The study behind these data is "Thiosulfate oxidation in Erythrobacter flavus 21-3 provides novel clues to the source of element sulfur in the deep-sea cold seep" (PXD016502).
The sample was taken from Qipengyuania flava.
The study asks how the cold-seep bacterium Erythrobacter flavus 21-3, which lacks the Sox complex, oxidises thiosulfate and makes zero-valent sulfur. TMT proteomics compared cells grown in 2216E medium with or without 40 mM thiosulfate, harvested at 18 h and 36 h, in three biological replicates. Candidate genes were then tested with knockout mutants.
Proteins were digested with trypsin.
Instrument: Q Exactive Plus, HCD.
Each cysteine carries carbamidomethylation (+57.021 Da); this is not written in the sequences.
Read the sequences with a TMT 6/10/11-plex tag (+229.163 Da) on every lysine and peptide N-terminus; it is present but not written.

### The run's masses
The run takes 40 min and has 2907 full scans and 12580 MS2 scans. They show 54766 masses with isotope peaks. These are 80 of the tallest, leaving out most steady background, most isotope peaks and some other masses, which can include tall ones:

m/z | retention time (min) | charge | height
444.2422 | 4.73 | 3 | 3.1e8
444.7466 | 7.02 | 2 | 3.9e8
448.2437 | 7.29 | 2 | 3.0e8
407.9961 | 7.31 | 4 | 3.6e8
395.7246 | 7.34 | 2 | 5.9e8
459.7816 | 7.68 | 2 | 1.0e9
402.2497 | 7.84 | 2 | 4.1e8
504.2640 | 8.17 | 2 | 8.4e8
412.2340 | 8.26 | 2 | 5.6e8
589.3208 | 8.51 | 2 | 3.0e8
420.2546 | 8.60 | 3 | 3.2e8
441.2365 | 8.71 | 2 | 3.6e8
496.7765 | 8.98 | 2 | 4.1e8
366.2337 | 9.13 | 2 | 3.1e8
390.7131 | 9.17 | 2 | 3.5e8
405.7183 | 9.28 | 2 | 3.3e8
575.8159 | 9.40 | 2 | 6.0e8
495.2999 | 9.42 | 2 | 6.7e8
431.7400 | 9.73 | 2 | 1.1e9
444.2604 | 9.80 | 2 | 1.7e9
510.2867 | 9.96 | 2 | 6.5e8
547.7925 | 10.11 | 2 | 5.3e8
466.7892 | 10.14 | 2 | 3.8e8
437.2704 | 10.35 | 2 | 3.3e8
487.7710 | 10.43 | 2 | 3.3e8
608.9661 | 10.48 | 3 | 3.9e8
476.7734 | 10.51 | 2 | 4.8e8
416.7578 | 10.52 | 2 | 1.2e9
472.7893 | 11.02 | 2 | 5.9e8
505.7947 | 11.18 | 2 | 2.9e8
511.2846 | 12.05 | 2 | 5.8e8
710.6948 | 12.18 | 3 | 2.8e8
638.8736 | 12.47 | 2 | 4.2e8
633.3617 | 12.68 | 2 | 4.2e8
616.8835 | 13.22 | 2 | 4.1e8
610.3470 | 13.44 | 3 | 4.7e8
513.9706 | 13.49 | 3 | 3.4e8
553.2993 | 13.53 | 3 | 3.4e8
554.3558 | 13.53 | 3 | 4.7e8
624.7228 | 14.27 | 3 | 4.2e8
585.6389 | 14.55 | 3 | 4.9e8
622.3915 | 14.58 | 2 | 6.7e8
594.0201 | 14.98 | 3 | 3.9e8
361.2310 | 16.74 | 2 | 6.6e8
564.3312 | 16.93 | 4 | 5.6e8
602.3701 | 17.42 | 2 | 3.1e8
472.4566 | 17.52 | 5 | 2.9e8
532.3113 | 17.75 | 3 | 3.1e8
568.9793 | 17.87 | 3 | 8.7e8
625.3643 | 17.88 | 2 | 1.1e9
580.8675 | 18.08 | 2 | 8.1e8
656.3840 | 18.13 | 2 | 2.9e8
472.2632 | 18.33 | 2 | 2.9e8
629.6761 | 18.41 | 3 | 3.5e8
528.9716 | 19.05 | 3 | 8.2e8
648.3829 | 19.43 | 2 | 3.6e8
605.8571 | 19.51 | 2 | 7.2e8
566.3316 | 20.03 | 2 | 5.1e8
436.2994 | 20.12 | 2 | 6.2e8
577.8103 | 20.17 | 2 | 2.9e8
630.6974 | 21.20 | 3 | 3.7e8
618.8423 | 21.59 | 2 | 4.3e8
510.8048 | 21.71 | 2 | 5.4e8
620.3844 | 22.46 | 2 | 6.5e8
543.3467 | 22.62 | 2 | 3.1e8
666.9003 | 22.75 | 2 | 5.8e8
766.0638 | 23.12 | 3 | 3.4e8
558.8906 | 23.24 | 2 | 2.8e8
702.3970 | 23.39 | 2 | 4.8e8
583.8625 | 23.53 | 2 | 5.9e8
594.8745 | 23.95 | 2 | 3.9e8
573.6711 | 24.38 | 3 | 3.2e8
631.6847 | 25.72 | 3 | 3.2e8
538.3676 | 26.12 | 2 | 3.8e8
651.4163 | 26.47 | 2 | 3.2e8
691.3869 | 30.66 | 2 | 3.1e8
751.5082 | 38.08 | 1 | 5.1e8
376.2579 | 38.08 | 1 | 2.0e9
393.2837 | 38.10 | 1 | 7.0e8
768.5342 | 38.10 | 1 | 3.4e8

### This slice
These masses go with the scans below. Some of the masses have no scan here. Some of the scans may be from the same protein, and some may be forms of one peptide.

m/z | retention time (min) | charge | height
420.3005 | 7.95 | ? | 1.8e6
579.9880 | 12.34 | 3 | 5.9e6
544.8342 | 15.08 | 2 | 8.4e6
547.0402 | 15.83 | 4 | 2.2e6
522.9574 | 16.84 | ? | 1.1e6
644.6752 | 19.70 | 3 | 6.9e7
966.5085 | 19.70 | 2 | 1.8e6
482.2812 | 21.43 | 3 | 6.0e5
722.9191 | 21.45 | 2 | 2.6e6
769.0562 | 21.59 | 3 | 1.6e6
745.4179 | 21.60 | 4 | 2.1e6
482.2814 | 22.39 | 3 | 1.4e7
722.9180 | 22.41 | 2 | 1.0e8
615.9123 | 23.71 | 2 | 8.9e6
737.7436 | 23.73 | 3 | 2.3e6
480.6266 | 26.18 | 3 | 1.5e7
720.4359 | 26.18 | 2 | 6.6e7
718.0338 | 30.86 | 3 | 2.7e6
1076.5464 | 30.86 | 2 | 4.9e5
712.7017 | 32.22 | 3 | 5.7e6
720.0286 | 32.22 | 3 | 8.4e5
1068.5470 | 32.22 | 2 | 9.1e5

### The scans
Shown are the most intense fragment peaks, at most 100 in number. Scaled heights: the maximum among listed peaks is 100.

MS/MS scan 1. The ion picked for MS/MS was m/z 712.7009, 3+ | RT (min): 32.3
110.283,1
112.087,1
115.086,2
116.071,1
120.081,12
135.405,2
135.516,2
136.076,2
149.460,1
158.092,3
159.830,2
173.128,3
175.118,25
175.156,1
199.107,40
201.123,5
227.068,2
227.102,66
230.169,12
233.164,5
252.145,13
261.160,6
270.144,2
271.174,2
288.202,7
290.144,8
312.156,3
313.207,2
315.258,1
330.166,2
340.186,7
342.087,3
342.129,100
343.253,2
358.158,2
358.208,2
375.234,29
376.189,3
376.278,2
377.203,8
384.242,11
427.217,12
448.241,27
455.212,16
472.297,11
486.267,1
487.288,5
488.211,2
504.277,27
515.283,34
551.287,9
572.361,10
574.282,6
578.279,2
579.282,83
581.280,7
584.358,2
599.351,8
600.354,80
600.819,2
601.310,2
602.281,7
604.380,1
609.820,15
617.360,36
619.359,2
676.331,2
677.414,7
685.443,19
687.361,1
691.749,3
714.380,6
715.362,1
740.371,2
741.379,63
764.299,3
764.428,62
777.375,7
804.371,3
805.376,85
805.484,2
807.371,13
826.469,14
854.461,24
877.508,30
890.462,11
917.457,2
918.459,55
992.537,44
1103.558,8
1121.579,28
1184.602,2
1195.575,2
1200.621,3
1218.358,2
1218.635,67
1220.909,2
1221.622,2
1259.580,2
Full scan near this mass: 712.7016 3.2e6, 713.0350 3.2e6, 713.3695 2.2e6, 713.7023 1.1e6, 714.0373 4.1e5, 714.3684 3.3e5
Ions assigned:
y1	175.118
y2	288.202
y3	375.234
y4	504.277
y5	617.360
y6	764.428
y7	877.508
y8	992.537
y9	1121.579
y10	1218.635
y10++	609.820
b1	377.203
b2	448.241
b3	579.282
b4	676.331
b5	805.376
b6	918.459
b9	1259.580
y1-NH3	158.092
y2-NH3	271.174
y3-NH3	358.208
y4-H2O	486.267
y5-H2O	599.351
y10-H2O	1200.621
y10-H2O++	600.819
y10-NH3++	601.310
b2-CH4SO	384.242
b3-CH4SO	515.283
b5-CH4SO	741.379
b6-CH4SO	854.461
b9-CH4SO	1195.575
a3	551.287
a6	890.462
internal SI-CO	173.128
internal PE-CO	199.107
internal SI	201.123
internal PE	227.102
internal LF-CO	233.164
internal LF	261.160
internal LES-H2O	312.156
internal LES	330.166
internal PEL	340.186
internal PED	342.129
internal EDL	358.158
internal LPED	455.212
internal PEDLF	602.281
internal PEDLFL	715.362
R-NH3 immonium	112.087
F immonium	120.081
intact tag	230.169
Interpretation: M(ox)AMPELPEDLFLESIR
Assignment confidence: 0.99
Runners-up: nothing close

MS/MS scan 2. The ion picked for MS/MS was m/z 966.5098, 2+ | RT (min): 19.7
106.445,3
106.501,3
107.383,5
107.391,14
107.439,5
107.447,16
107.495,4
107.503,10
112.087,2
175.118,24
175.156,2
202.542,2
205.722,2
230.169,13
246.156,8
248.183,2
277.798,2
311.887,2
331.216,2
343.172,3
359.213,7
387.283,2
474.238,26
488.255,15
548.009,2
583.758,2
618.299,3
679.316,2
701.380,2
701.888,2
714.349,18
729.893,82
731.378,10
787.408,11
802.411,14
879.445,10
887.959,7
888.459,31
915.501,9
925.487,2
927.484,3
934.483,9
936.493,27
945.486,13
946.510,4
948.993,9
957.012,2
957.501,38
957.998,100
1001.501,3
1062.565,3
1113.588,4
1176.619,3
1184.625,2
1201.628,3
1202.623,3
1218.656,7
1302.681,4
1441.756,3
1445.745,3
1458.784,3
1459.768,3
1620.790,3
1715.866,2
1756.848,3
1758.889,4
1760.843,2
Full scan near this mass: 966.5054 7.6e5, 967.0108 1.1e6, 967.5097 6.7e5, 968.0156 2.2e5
Ions assigned:
y1	175.118
y2	246.156
y4	488.255
y6	714.349
y10	1201.628
y12++	701.380
y13	1458.784
y13++	729.893
y14++	787.408
b1	359.213
b2	474.238
b4	618.299
b5	731.378
b6	802.411
b7	915.501
b8	1062.565
b9	1218.656
b14++	879.445
y3-NH3	343.172
y9-NH3	1113.588
y10-NH3	1184.625
y13-NH3	1441.756
a1	331.216
prec-H2O++	957.501
prec-NH3++	957.998
R-NH3 immonium	112.087
intact tag	230.169
y12++ 13C	701.888
y10 13C	1202.623
Interpretation: EDGSLALFRPEQNAR
Assignment confidence: 0.99
Runners-up: nothing close

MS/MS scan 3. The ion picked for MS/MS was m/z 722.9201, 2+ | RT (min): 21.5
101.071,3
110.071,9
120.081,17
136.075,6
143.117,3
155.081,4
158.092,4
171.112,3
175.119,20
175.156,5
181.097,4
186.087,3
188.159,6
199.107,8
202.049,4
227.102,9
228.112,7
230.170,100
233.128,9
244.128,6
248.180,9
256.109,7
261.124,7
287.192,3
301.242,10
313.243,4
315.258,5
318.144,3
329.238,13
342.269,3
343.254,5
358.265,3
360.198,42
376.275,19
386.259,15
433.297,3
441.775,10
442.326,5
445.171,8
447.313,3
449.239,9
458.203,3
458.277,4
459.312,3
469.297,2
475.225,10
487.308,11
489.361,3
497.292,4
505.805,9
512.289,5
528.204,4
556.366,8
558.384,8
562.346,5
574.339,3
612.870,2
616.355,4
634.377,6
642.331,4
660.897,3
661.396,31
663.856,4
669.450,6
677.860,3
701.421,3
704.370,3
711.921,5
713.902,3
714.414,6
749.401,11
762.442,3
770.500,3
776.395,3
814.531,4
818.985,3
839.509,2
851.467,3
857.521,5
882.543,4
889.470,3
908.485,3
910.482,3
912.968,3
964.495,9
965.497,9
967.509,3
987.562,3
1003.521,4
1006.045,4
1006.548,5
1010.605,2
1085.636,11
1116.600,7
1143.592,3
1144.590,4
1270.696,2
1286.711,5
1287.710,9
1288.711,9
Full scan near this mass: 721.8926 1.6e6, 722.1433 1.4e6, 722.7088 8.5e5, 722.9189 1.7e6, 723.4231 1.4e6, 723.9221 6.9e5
Ions assigned:
y1	175.119
y3	360.198
y4	475.225
y7	776.395
y8	889.470
y9	1003.521
y10	1116.600
b1	329.238
b2	442.326
b3	556.366
b4	669.450
b5	770.500
b6	857.521
b8	1085.636
b10	1270.696
y1-NH3	158.092
y4-NH3	458.203
b6-H2O	839.509
a1	301.242
prec-H2O++	713.902
prec-NH3++	714.414
Q immonium	101.071
intact tag	230.170
Interpretation: VINITSIDGQR
Assignment confidence: 0.99
Runners-up: nothing close

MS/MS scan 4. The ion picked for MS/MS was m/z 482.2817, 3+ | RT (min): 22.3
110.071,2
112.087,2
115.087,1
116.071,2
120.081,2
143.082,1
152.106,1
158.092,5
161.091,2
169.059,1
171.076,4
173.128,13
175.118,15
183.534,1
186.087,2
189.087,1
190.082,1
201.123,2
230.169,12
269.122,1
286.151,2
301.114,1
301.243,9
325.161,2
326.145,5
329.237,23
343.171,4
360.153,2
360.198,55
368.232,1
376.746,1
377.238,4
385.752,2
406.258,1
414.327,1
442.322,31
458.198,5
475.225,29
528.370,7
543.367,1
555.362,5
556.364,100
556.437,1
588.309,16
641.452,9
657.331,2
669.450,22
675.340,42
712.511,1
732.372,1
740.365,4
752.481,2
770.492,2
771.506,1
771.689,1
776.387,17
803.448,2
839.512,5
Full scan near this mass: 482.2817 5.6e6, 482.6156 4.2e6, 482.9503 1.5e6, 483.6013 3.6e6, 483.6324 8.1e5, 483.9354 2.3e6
The same neutral mass as scan 3, at another charge. The peaks in common include scan 3's b2, b3, b4, b5, y1, y3, y4 and y7.
Ions assigned:
y1	175.118
y3	360.198
y4	475.225
y5	588.309
y6	675.340
y7	776.387
b1	329.237
b2	442.322
b3	556.364
b4	669.450
b5	770.492
y1-NH3	158.092
y2-NH3	286.151
y3-NH3	343.171
y4-NH3	458.198
y6-H2O	657.331
b5-H2O	752.481
b6-H2O	839.512
a1	301.243
a2	414.327
a3	528.370
a4	641.452
internal TS-CO	161.091
internal TS-H2O	171.076
internal SI-CO	173.128
internal GQ	186.087
internal TS	189.087
internal SI	201.123
internal DGQ	301.114
R-NH3 immonium	112.087
intact tag	230.169
Interpretation: VINITSIDGQR
Assignment confidence: 0.99
Runners-up: nothing close

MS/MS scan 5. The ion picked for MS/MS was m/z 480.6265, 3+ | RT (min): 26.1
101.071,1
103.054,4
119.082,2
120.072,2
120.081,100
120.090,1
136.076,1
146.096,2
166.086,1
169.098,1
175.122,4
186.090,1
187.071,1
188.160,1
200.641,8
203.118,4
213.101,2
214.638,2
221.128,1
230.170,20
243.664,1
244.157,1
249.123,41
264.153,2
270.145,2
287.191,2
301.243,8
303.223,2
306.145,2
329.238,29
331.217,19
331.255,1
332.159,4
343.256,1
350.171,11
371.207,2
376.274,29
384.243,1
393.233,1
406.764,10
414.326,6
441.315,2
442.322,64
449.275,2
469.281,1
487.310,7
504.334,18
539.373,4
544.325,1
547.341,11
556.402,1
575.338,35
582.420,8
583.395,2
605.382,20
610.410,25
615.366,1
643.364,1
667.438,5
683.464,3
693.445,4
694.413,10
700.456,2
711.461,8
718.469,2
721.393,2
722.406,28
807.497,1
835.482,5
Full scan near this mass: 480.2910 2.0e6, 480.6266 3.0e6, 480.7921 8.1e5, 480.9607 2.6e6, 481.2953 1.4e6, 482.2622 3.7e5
Ions assigned:
y1	376.274
y2	504.334
y3	605.382
y4	718.469
b1	331.217
b3	575.338
b4	722.406
b5	835.482
y2-NH3	487.310
y2-NH3++	244.157
y4-H2O	700.456
a1	303.223
a3	547.341
a4	694.413
a5	807.497
Q immonium	101.071
F immonium	120.081
intact tag	230.170
Interpretation: TPFFLTQK
Assignment confidence: 0.99
Runners-up: nothing close

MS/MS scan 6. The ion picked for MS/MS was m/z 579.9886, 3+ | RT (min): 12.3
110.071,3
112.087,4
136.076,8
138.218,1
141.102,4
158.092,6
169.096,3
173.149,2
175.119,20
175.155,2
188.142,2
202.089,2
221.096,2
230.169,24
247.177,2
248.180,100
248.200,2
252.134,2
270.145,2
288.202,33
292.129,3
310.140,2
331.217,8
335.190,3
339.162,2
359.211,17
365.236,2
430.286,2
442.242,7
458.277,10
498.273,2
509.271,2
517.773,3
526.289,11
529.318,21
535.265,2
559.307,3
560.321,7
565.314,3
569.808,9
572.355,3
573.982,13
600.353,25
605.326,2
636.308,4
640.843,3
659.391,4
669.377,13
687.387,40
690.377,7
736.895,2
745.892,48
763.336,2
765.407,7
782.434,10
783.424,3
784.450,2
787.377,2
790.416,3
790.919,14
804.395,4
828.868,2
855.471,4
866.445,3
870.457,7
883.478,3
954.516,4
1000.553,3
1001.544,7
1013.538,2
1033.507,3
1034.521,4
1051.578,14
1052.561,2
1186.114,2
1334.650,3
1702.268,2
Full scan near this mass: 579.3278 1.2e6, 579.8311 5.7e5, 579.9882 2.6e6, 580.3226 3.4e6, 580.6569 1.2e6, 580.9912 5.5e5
Ions assigned: nothing assigned
Interpretation: unknown

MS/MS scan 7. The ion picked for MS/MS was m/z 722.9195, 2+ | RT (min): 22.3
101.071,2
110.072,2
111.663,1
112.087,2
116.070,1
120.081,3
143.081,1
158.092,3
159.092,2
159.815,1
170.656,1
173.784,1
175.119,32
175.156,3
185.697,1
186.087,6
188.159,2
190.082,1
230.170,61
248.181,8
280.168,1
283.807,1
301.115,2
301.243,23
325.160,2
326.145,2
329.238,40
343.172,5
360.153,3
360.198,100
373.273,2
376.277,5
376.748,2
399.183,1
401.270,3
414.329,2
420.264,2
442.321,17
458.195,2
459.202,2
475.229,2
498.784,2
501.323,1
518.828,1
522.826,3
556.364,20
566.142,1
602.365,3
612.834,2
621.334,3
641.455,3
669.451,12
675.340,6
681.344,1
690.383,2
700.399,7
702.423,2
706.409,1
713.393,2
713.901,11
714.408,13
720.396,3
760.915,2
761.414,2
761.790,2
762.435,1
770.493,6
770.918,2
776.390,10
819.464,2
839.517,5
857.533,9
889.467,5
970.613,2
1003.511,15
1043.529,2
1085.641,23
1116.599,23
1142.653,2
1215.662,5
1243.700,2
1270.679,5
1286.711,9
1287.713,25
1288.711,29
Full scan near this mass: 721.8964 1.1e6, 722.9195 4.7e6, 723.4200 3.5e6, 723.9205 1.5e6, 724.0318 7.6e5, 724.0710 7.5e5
Same neutral mass as scan 4, in a different charge state and at about the same time. The peaks in common include that scan's b3, b4, b5, y1, y3, y4, y6 and y7.
Ions assigned:
y1	175.119
y3	360.198
y4	475.229
y6	675.340
y7	776.390
y8	889.467
y9	1003.511
y10	1116.599
b1	329.238
b2	442.321
b3	556.364
b4	669.451
b5	770.493
b6	857.533
b7	970.613
b8	1085.641
b9	1142.653
y1-NH3	158.092
y3-NH3	343.172
y4-NH3	458.195
b6-H2O	839.517
a1	301.243
a2	414.329
a4	641.455
prec-NH3++	714.408
internal GQ	186.087
internal DGQ	301.115
Q immonium	101.071
R-NH3 immonium	112.087
intact tag	230.170
Interpretation: VINITSIDGQR
Assignment confidence: 0.99
Runners-up: nothing close

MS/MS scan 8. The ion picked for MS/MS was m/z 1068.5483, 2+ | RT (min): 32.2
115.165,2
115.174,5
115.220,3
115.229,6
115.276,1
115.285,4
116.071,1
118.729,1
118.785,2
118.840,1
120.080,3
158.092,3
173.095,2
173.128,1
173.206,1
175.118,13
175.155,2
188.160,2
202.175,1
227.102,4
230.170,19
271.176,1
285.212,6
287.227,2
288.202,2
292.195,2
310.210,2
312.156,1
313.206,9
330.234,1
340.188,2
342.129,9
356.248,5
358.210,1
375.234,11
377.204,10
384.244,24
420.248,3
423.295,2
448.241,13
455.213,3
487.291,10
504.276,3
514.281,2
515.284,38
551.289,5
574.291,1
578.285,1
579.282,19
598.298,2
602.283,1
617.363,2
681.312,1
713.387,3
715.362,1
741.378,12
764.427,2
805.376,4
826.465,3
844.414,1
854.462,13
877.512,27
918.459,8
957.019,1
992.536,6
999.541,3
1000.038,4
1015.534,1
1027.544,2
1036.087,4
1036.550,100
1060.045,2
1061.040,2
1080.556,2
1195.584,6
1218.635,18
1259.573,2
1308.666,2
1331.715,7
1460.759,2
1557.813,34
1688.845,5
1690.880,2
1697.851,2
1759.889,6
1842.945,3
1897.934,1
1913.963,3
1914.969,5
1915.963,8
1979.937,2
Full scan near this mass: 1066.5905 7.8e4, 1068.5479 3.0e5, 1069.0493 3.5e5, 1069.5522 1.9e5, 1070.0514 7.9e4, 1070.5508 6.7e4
Same neutral mass as scan 1, in a different charge state and at about the same time. Shared peaks include scan 1's y2, y3, y4, y5, y6, y7, y8 and y10.
Ions assigned:
y1	175.118
y2	288.202
y3	375.234
y4	504.276
y5	617.363
y6	764.427
y7	877.512
y8	992.536
y10	1218.635
y11	1331.715
y12	1460.759
y13	1557.813
y14	1688.845
y15	1759.889
b1	377.204
b2	448.241
b3	579.282
b5	805.376
b6	918.459
b9	1259.573
y1-NH3	158.092
y2-NH3	271.176
y3-NH3	358.210
b2-CH4SO	384.244
b3-CH4SO	515.284
b5-CH4SO	741.378
b6-CH4SO	854.462
b8-CH4SO	1080.556
b9-CH4SO	1195.584
b10-CH4SO	1308.666
b13-CH4SO	1697.851
a2	420.248
a3	551.289
prec-CH4SO++	1036.550
internal PEL	340.188
internal PED	342.129
internal LPED	455.213
internal PEDLF	602.283
internal PELPED	681.312
internal PEDLFL	715.362
F immonium	120.080
intact tag	230.170
Interpretation: M(ox)AMPELPEDLFLESIR
Assignment confidence: 0.99
Runners-up: nothing close

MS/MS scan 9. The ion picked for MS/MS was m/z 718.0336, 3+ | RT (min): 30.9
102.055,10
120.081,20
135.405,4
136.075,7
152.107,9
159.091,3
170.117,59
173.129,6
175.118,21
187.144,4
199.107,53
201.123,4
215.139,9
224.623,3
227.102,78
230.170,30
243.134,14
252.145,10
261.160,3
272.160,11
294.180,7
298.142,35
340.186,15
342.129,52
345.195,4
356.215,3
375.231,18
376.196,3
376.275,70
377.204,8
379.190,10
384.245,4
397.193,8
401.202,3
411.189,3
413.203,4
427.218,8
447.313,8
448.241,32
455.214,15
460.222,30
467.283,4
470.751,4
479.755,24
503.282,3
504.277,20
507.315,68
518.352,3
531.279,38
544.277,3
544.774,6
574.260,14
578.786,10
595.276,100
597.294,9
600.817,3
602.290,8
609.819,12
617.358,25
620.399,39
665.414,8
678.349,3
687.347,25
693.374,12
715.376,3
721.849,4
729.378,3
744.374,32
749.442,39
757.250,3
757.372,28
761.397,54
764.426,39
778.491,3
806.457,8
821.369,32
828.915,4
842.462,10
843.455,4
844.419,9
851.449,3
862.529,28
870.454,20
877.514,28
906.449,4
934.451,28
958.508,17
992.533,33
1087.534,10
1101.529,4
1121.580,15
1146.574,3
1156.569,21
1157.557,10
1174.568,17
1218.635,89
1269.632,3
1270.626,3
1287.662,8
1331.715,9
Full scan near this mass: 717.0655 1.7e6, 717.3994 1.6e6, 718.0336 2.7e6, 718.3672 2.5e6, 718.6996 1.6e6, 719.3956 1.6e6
Compared with scan 8, the neutral mass is about 16.00 Da heavier. Recurring here: that scan's y3, y4, y5, y6, y7, y8, y10 and y11. Shifted by that mass: scan 8's b3 to 595.276, b5 to 821.369, b6 to 934.451.
Ions assigned:
y1	175.118
y3	375.231
y4	504.277
y5	617.358
y6	764.426
y7	877.514
y8	992.533
y9	1121.580
y10	1218.635
y10++	609.819
y11	1331.715
b1	377.204
b2	448.241
b3	595.276
b5	821.369
b6	934.451
y10-H2O++	600.817
y14-NH3++	844.419
b2-CH4SO	384.245
b3-CH4SO	531.279
b5-CH4SO	757.372
b6-CH4SO	870.454
internal PEL	340.186
internal PED	342.129
internal LPED	455.214
internal LFLE	503.282
E immonium	102.055
F immonium	120.081
intact tag	230.170
Interpretation: M(ox)AM(ox)PELPEDLFLESIR
Assignment confidence: 0.99
Runners-up: nothing close

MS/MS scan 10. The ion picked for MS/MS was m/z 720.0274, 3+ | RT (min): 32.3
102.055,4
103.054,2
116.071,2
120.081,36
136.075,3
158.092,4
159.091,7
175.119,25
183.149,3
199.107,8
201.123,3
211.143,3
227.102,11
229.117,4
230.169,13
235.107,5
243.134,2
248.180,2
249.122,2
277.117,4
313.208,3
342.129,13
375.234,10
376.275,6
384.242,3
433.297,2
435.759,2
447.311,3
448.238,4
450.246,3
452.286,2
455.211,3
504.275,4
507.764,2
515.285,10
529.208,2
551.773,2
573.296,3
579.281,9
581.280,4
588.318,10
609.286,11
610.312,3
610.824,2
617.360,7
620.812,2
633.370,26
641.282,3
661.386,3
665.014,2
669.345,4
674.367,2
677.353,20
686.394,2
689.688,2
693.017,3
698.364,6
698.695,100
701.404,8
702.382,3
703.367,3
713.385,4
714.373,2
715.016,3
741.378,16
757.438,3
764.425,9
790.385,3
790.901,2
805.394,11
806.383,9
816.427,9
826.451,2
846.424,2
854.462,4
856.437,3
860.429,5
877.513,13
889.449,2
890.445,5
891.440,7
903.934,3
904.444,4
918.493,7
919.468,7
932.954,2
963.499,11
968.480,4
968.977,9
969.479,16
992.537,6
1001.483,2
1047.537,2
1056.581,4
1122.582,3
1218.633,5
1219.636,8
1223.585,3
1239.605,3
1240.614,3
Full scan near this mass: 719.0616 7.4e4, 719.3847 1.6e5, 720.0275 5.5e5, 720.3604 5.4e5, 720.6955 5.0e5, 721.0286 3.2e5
Compared with scan 9, the neutral mass is about 5.98 Da heavier. The peaks in common include scan 9's b2, y1, y3, y4, y5, y6, y7 and y8.
Ions assigned:
y1	175.119
y3	375.234
y4	504.275
y5	617.360
y6	764.425
y7	877.513
y8	992.537
y10	1240.614
y10++	620.812
y11++	677.353
y15++	891.440
b2	448.238
b3	579.281
y1-NH3	158.092
y10-NH3	1223.585
b2-CH4SO	384.242
b3-CH4SO	515.285
b5-CH4SO	741.378
b6-CH4SO	854.462
prec-CH4SO+++	698.695
E immonium	102.055
F immonium	120.081
intact tag	230.169
Interpretation: M(ox)AMPELPEDLFLESIR, carrying a sodium ion in place of a proton (+21.982 Da) at an undetermined site
Assignment confidence: 0.85
Runners-up: none of these, 0.15

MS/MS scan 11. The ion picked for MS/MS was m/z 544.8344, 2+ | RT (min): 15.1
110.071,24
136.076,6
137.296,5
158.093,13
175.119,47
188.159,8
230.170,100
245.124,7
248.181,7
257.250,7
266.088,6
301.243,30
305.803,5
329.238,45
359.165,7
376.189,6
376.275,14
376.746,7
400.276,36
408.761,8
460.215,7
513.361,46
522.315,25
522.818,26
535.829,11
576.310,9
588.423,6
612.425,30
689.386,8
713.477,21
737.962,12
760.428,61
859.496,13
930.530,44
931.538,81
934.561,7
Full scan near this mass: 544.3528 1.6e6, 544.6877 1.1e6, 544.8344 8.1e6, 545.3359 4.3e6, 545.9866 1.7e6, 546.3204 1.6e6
Ions assigned:
y1	175.119
y4	376.189
y6	576.310
y7	689.386
y8	760.428
b1	329.238
b2	400.276
b3	513.361
b4	612.425
b5	713.477
y1-NH3	158.093
y2-NH3	245.124
y4-NH3	359.165
y5-NH3	460.215
a1	301.243
prec-H2O++	535.829
intact tag	230.170
Interpretation: VALVTGGSR
Assignment confidence: 0.99
Runners-up: nothing close

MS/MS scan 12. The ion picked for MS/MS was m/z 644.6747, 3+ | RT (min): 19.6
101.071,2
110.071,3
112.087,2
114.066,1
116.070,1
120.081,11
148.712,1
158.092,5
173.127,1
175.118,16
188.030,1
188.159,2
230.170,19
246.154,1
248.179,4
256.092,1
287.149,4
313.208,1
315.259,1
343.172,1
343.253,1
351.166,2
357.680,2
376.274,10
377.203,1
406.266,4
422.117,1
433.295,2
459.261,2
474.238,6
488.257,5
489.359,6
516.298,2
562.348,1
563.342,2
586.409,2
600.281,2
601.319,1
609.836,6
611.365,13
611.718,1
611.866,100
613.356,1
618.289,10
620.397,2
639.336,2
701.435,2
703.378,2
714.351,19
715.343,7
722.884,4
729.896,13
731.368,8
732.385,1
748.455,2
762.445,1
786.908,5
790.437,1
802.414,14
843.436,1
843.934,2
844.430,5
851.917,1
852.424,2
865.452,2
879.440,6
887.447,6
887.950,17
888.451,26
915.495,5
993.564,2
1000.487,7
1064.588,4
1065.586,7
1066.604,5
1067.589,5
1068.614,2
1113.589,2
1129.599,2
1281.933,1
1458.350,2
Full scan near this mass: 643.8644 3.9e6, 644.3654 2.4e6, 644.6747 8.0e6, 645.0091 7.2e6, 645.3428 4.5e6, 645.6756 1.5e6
The same neutral mass as scan 2, at another charge and at about the same time. The peaks in common include that scan's b6, b7, b14++, y1, y2, y4, y6 and y13++.
Ions assigned:
y1	175.118
y2	246.154
y4	488.257
y6	714.351
y6++	357.680
y10++	601.319
y13++	729.896
b2	474.238
b4	618.289
b5	731.368
b6	802.414
b7	915.495
b9++	609.836
b11++	722.884
b12++	786.908
b13++	843.934
b14++	879.440
y1-NH3	158.092
y3-NH3	343.172
y8-NH3	1000.487
y9-NH3	1113.589
b4-H2O	600.281
a5	703.378
Q immonium	101.071
R-NH3 immonium	112.087
F immonium	120.081
intact tag	230.170
Interpretation: EDGSLALFRPEQNAR
Assignment confidence: 0.99
Runners-up: nothing close

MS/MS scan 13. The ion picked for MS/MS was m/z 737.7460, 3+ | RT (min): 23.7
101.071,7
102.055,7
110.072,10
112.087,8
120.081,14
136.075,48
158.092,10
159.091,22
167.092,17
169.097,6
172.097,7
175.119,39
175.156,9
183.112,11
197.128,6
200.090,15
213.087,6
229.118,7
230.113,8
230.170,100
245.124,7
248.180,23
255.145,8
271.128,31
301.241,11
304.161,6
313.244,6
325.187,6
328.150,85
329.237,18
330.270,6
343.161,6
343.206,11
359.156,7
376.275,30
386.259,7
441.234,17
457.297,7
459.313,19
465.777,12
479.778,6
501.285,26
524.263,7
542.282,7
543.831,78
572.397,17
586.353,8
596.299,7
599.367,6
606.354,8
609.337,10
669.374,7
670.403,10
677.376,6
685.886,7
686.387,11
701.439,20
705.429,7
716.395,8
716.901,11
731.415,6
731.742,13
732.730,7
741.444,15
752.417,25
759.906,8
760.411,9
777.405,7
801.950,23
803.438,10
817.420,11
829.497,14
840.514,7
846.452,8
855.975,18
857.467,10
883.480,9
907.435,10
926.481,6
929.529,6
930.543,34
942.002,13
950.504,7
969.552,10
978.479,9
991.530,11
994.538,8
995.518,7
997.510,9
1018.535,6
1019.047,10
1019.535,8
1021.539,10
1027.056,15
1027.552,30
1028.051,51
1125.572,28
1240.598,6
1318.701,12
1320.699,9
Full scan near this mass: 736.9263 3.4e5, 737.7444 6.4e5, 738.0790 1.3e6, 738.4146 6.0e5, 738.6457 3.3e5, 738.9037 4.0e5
Ions assigned:
y1	175.119
y5	609.337
y10	994.538
y11	1125.572
y12	1240.598
y14++	855.975
y16++	942.002
b1	329.237
b2	386.259
b3	501.285
b6++	543.831
b10++	716.901
b11++	752.417
b12++	801.950
b13++	883.480
b16++	1019.047
y1-NH3	158.092
y2-NH3	245.124
a1	301.241
prec-H2O+++	731.742
internal GTA	230.113
R-NH3 immonium	112.087
Y immonium	136.075
intact tag	230.170
Interpretation: VGDKLDMGGTAVYLASR
Assignment confidence: 0.99
Runners-up: nothing close

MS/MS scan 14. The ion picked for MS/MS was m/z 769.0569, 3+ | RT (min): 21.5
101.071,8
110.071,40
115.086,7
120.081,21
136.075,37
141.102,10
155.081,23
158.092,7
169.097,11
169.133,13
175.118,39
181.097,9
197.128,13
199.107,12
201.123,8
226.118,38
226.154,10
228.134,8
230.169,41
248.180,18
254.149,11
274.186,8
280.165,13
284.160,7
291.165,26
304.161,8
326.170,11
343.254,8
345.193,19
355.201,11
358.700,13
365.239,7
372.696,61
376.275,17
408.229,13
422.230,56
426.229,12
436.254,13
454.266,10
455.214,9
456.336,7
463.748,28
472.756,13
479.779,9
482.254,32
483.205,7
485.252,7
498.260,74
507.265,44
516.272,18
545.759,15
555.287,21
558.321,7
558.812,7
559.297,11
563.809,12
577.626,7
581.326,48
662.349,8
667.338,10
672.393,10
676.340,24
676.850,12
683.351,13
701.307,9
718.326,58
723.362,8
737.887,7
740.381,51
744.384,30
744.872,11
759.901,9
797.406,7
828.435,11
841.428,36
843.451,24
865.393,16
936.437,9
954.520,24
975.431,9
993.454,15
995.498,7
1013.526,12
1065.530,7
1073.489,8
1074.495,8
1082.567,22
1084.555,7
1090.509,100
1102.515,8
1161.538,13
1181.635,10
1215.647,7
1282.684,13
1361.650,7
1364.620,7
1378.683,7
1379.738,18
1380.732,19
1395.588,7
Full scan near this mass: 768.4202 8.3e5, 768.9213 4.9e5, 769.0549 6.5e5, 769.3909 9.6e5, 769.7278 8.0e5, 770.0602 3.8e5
Ions assigned:
y1	175.118
y6	718.326
y7	865.393
y8	936.437
y9	993.454
y10	1090.509
y10++	545.759
y11	1161.538
y13	1361.650
b1	345.193
b2	482.254
b3	581.326
b3++	291.165
b4	744.384
b4++	372.696
b5	843.451
b5++	422.230
b6++	472.756
b7++	516.272
b9	1215.647
y1-NH3	158.092
y6-NH3	701.307
y9-H2O	975.431
y10-NH3	1073.489
b6-H2O++	463.748
b7-H2O	1013.526
b7-H2O++	507.265
b8-H2O++	563.809
a2	454.266
internal AP-CO	141.102
internal PG	155.081
internal AP	169.097
internal VT	201.123
internal APG	226.118
H immonium	110.071
F immonium	120.081
Y immonium	136.075
intact tag	230.169
y10-NH3 13C	1074.495
Interpretation: DHVYVTSLAPGAFPSNMNR
Assignment confidence: 0.99
Runners-up: nothing close

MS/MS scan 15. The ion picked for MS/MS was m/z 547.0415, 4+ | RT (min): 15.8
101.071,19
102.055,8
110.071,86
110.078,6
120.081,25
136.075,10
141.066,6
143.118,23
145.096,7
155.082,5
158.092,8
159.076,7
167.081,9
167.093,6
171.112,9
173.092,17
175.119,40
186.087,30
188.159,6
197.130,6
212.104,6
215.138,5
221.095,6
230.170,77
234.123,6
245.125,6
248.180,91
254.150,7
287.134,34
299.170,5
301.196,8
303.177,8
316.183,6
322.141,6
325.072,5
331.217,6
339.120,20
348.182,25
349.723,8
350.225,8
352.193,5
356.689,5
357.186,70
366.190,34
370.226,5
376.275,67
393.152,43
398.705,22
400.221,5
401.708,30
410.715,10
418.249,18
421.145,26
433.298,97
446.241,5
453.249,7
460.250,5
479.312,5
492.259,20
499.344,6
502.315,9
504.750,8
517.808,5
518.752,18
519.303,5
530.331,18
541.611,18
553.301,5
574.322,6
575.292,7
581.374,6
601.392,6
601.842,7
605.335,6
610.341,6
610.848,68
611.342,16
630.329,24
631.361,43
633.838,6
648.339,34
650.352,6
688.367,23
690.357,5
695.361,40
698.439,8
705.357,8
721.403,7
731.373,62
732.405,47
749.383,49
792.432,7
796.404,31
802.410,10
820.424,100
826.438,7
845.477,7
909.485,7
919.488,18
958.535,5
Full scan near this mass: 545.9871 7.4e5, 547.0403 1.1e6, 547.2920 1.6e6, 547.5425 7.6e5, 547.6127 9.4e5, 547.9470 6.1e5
Ions assigned: nothing assigned
Interpretation: unknown

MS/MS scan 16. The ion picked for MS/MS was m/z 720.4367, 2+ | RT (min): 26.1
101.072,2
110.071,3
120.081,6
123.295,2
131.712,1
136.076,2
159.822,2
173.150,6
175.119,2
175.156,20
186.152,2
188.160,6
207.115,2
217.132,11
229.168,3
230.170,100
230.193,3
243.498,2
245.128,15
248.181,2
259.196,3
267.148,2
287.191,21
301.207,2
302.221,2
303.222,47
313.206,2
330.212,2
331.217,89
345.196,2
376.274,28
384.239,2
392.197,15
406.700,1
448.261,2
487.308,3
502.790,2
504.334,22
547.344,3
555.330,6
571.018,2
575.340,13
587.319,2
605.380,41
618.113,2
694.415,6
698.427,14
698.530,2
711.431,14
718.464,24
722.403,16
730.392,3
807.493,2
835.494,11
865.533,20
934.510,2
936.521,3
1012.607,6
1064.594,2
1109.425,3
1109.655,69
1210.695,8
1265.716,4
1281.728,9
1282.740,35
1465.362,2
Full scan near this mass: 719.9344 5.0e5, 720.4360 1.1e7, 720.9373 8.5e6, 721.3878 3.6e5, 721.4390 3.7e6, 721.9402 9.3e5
The same neutral mass as scan 5, in a different charge state and at about the same time. The peaks in common include that scan's b1, b3, b4, b5, y1, y2, y3 and y4.
Ions assigned:
y1	376.274
y2	504.334
y3	605.380
y4	718.464
y5	865.533
y6	1012.607
y7	1109.655
y7++	555.330
b1	331.217
b3	575.340
b4	722.403
b5	835.494
b7	1064.594
y2-NH3	487.308
a1	303.222
a3	547.344
a4	694.415
a5	807.493
prec-H2O++	711.431
internal PF-CO	217.132
internal PF	245.128
internal PFF	392.197
Q immonium	101.072
F immonium	120.081
intact tag	230.170
Interpretation: TPFFLTQK
Assignment confidence: 0.99
Runners-up: nothing close

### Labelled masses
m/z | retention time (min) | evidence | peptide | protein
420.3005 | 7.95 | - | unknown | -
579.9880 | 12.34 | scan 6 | unknown | -
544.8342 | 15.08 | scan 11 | VALVTGGSR | kduD
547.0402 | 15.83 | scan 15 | unknown | -
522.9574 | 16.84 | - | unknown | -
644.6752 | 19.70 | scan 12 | EDGSLALFRPEQNAR | Branched-chain-amino-acid aminotransferase (A0A5P6NC37)
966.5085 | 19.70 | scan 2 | EDGSLALFRPEQNAR | Branched-chain-amino-acid aminotransferase (A0A5P6NC37)
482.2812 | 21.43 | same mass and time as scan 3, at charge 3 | VINITSIDGQR | kduD
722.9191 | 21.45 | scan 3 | VINITSIDGQR | kduD
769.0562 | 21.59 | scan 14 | DHVYVTSLAPGAFPSNMNR | kduD
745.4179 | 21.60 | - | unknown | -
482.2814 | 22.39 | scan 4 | VINITSIDGQR | kduD
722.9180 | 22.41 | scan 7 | VINITSIDGQR | kduD
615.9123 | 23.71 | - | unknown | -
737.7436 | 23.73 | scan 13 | VGDKLDMGGTAVYLASR | kduD
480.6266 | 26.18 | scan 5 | TPFFLTQK | kduD
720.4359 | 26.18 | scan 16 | TPFFLTQK | kduD
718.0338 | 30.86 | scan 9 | M(ox)AM(ox)PELPEDLFLESIR | Branched-chain-amino-acid aminotransferase (A0A5P6NC37)
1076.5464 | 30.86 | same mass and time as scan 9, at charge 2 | M(ox)AM(ox)PELPEDLFLESIR | Branched-chain-amino-acid aminotransferase (A0A5P6NC37)
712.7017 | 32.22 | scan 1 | M(ox)AMPELPEDLFLESIR | Branched-chain-amino-acid aminotransferase (A0A5P6NC37)
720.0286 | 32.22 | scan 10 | M(ox)AMPELPEDLFLESIR plus a sodium ion in place of a proton (+21.982 Da), site not determined | Branched-chain-amino-acid aminotransferase (A0A5P6NC37)
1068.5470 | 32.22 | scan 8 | M(ox)AMPELPEDLFLESIR | Branched-chain-amino-acid aminotransferase (A0A5P6NC37)

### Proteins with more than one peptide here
- Scans 1, 2, 8, 9, 10 and 12: 2 peptides of Branched-chain-amino-acid aminotransferase (D0Y83_09425, A0A5P6NC37, Qipengyuania flava). These scans cover residues 82-96 and 105-120 of its 360 residues.
- Scans 3, 4, 5, 7, 11, 13, 14 and 16: 5 peptides of 2-deoxy-D-gluconate 3-dehydrogenase (kduD, A0A3T1CDY6, Qipengyuania flava). These scans cover residues 13-21, 120-127, 144-154, 184-202 and 220-236 of its 265 residues.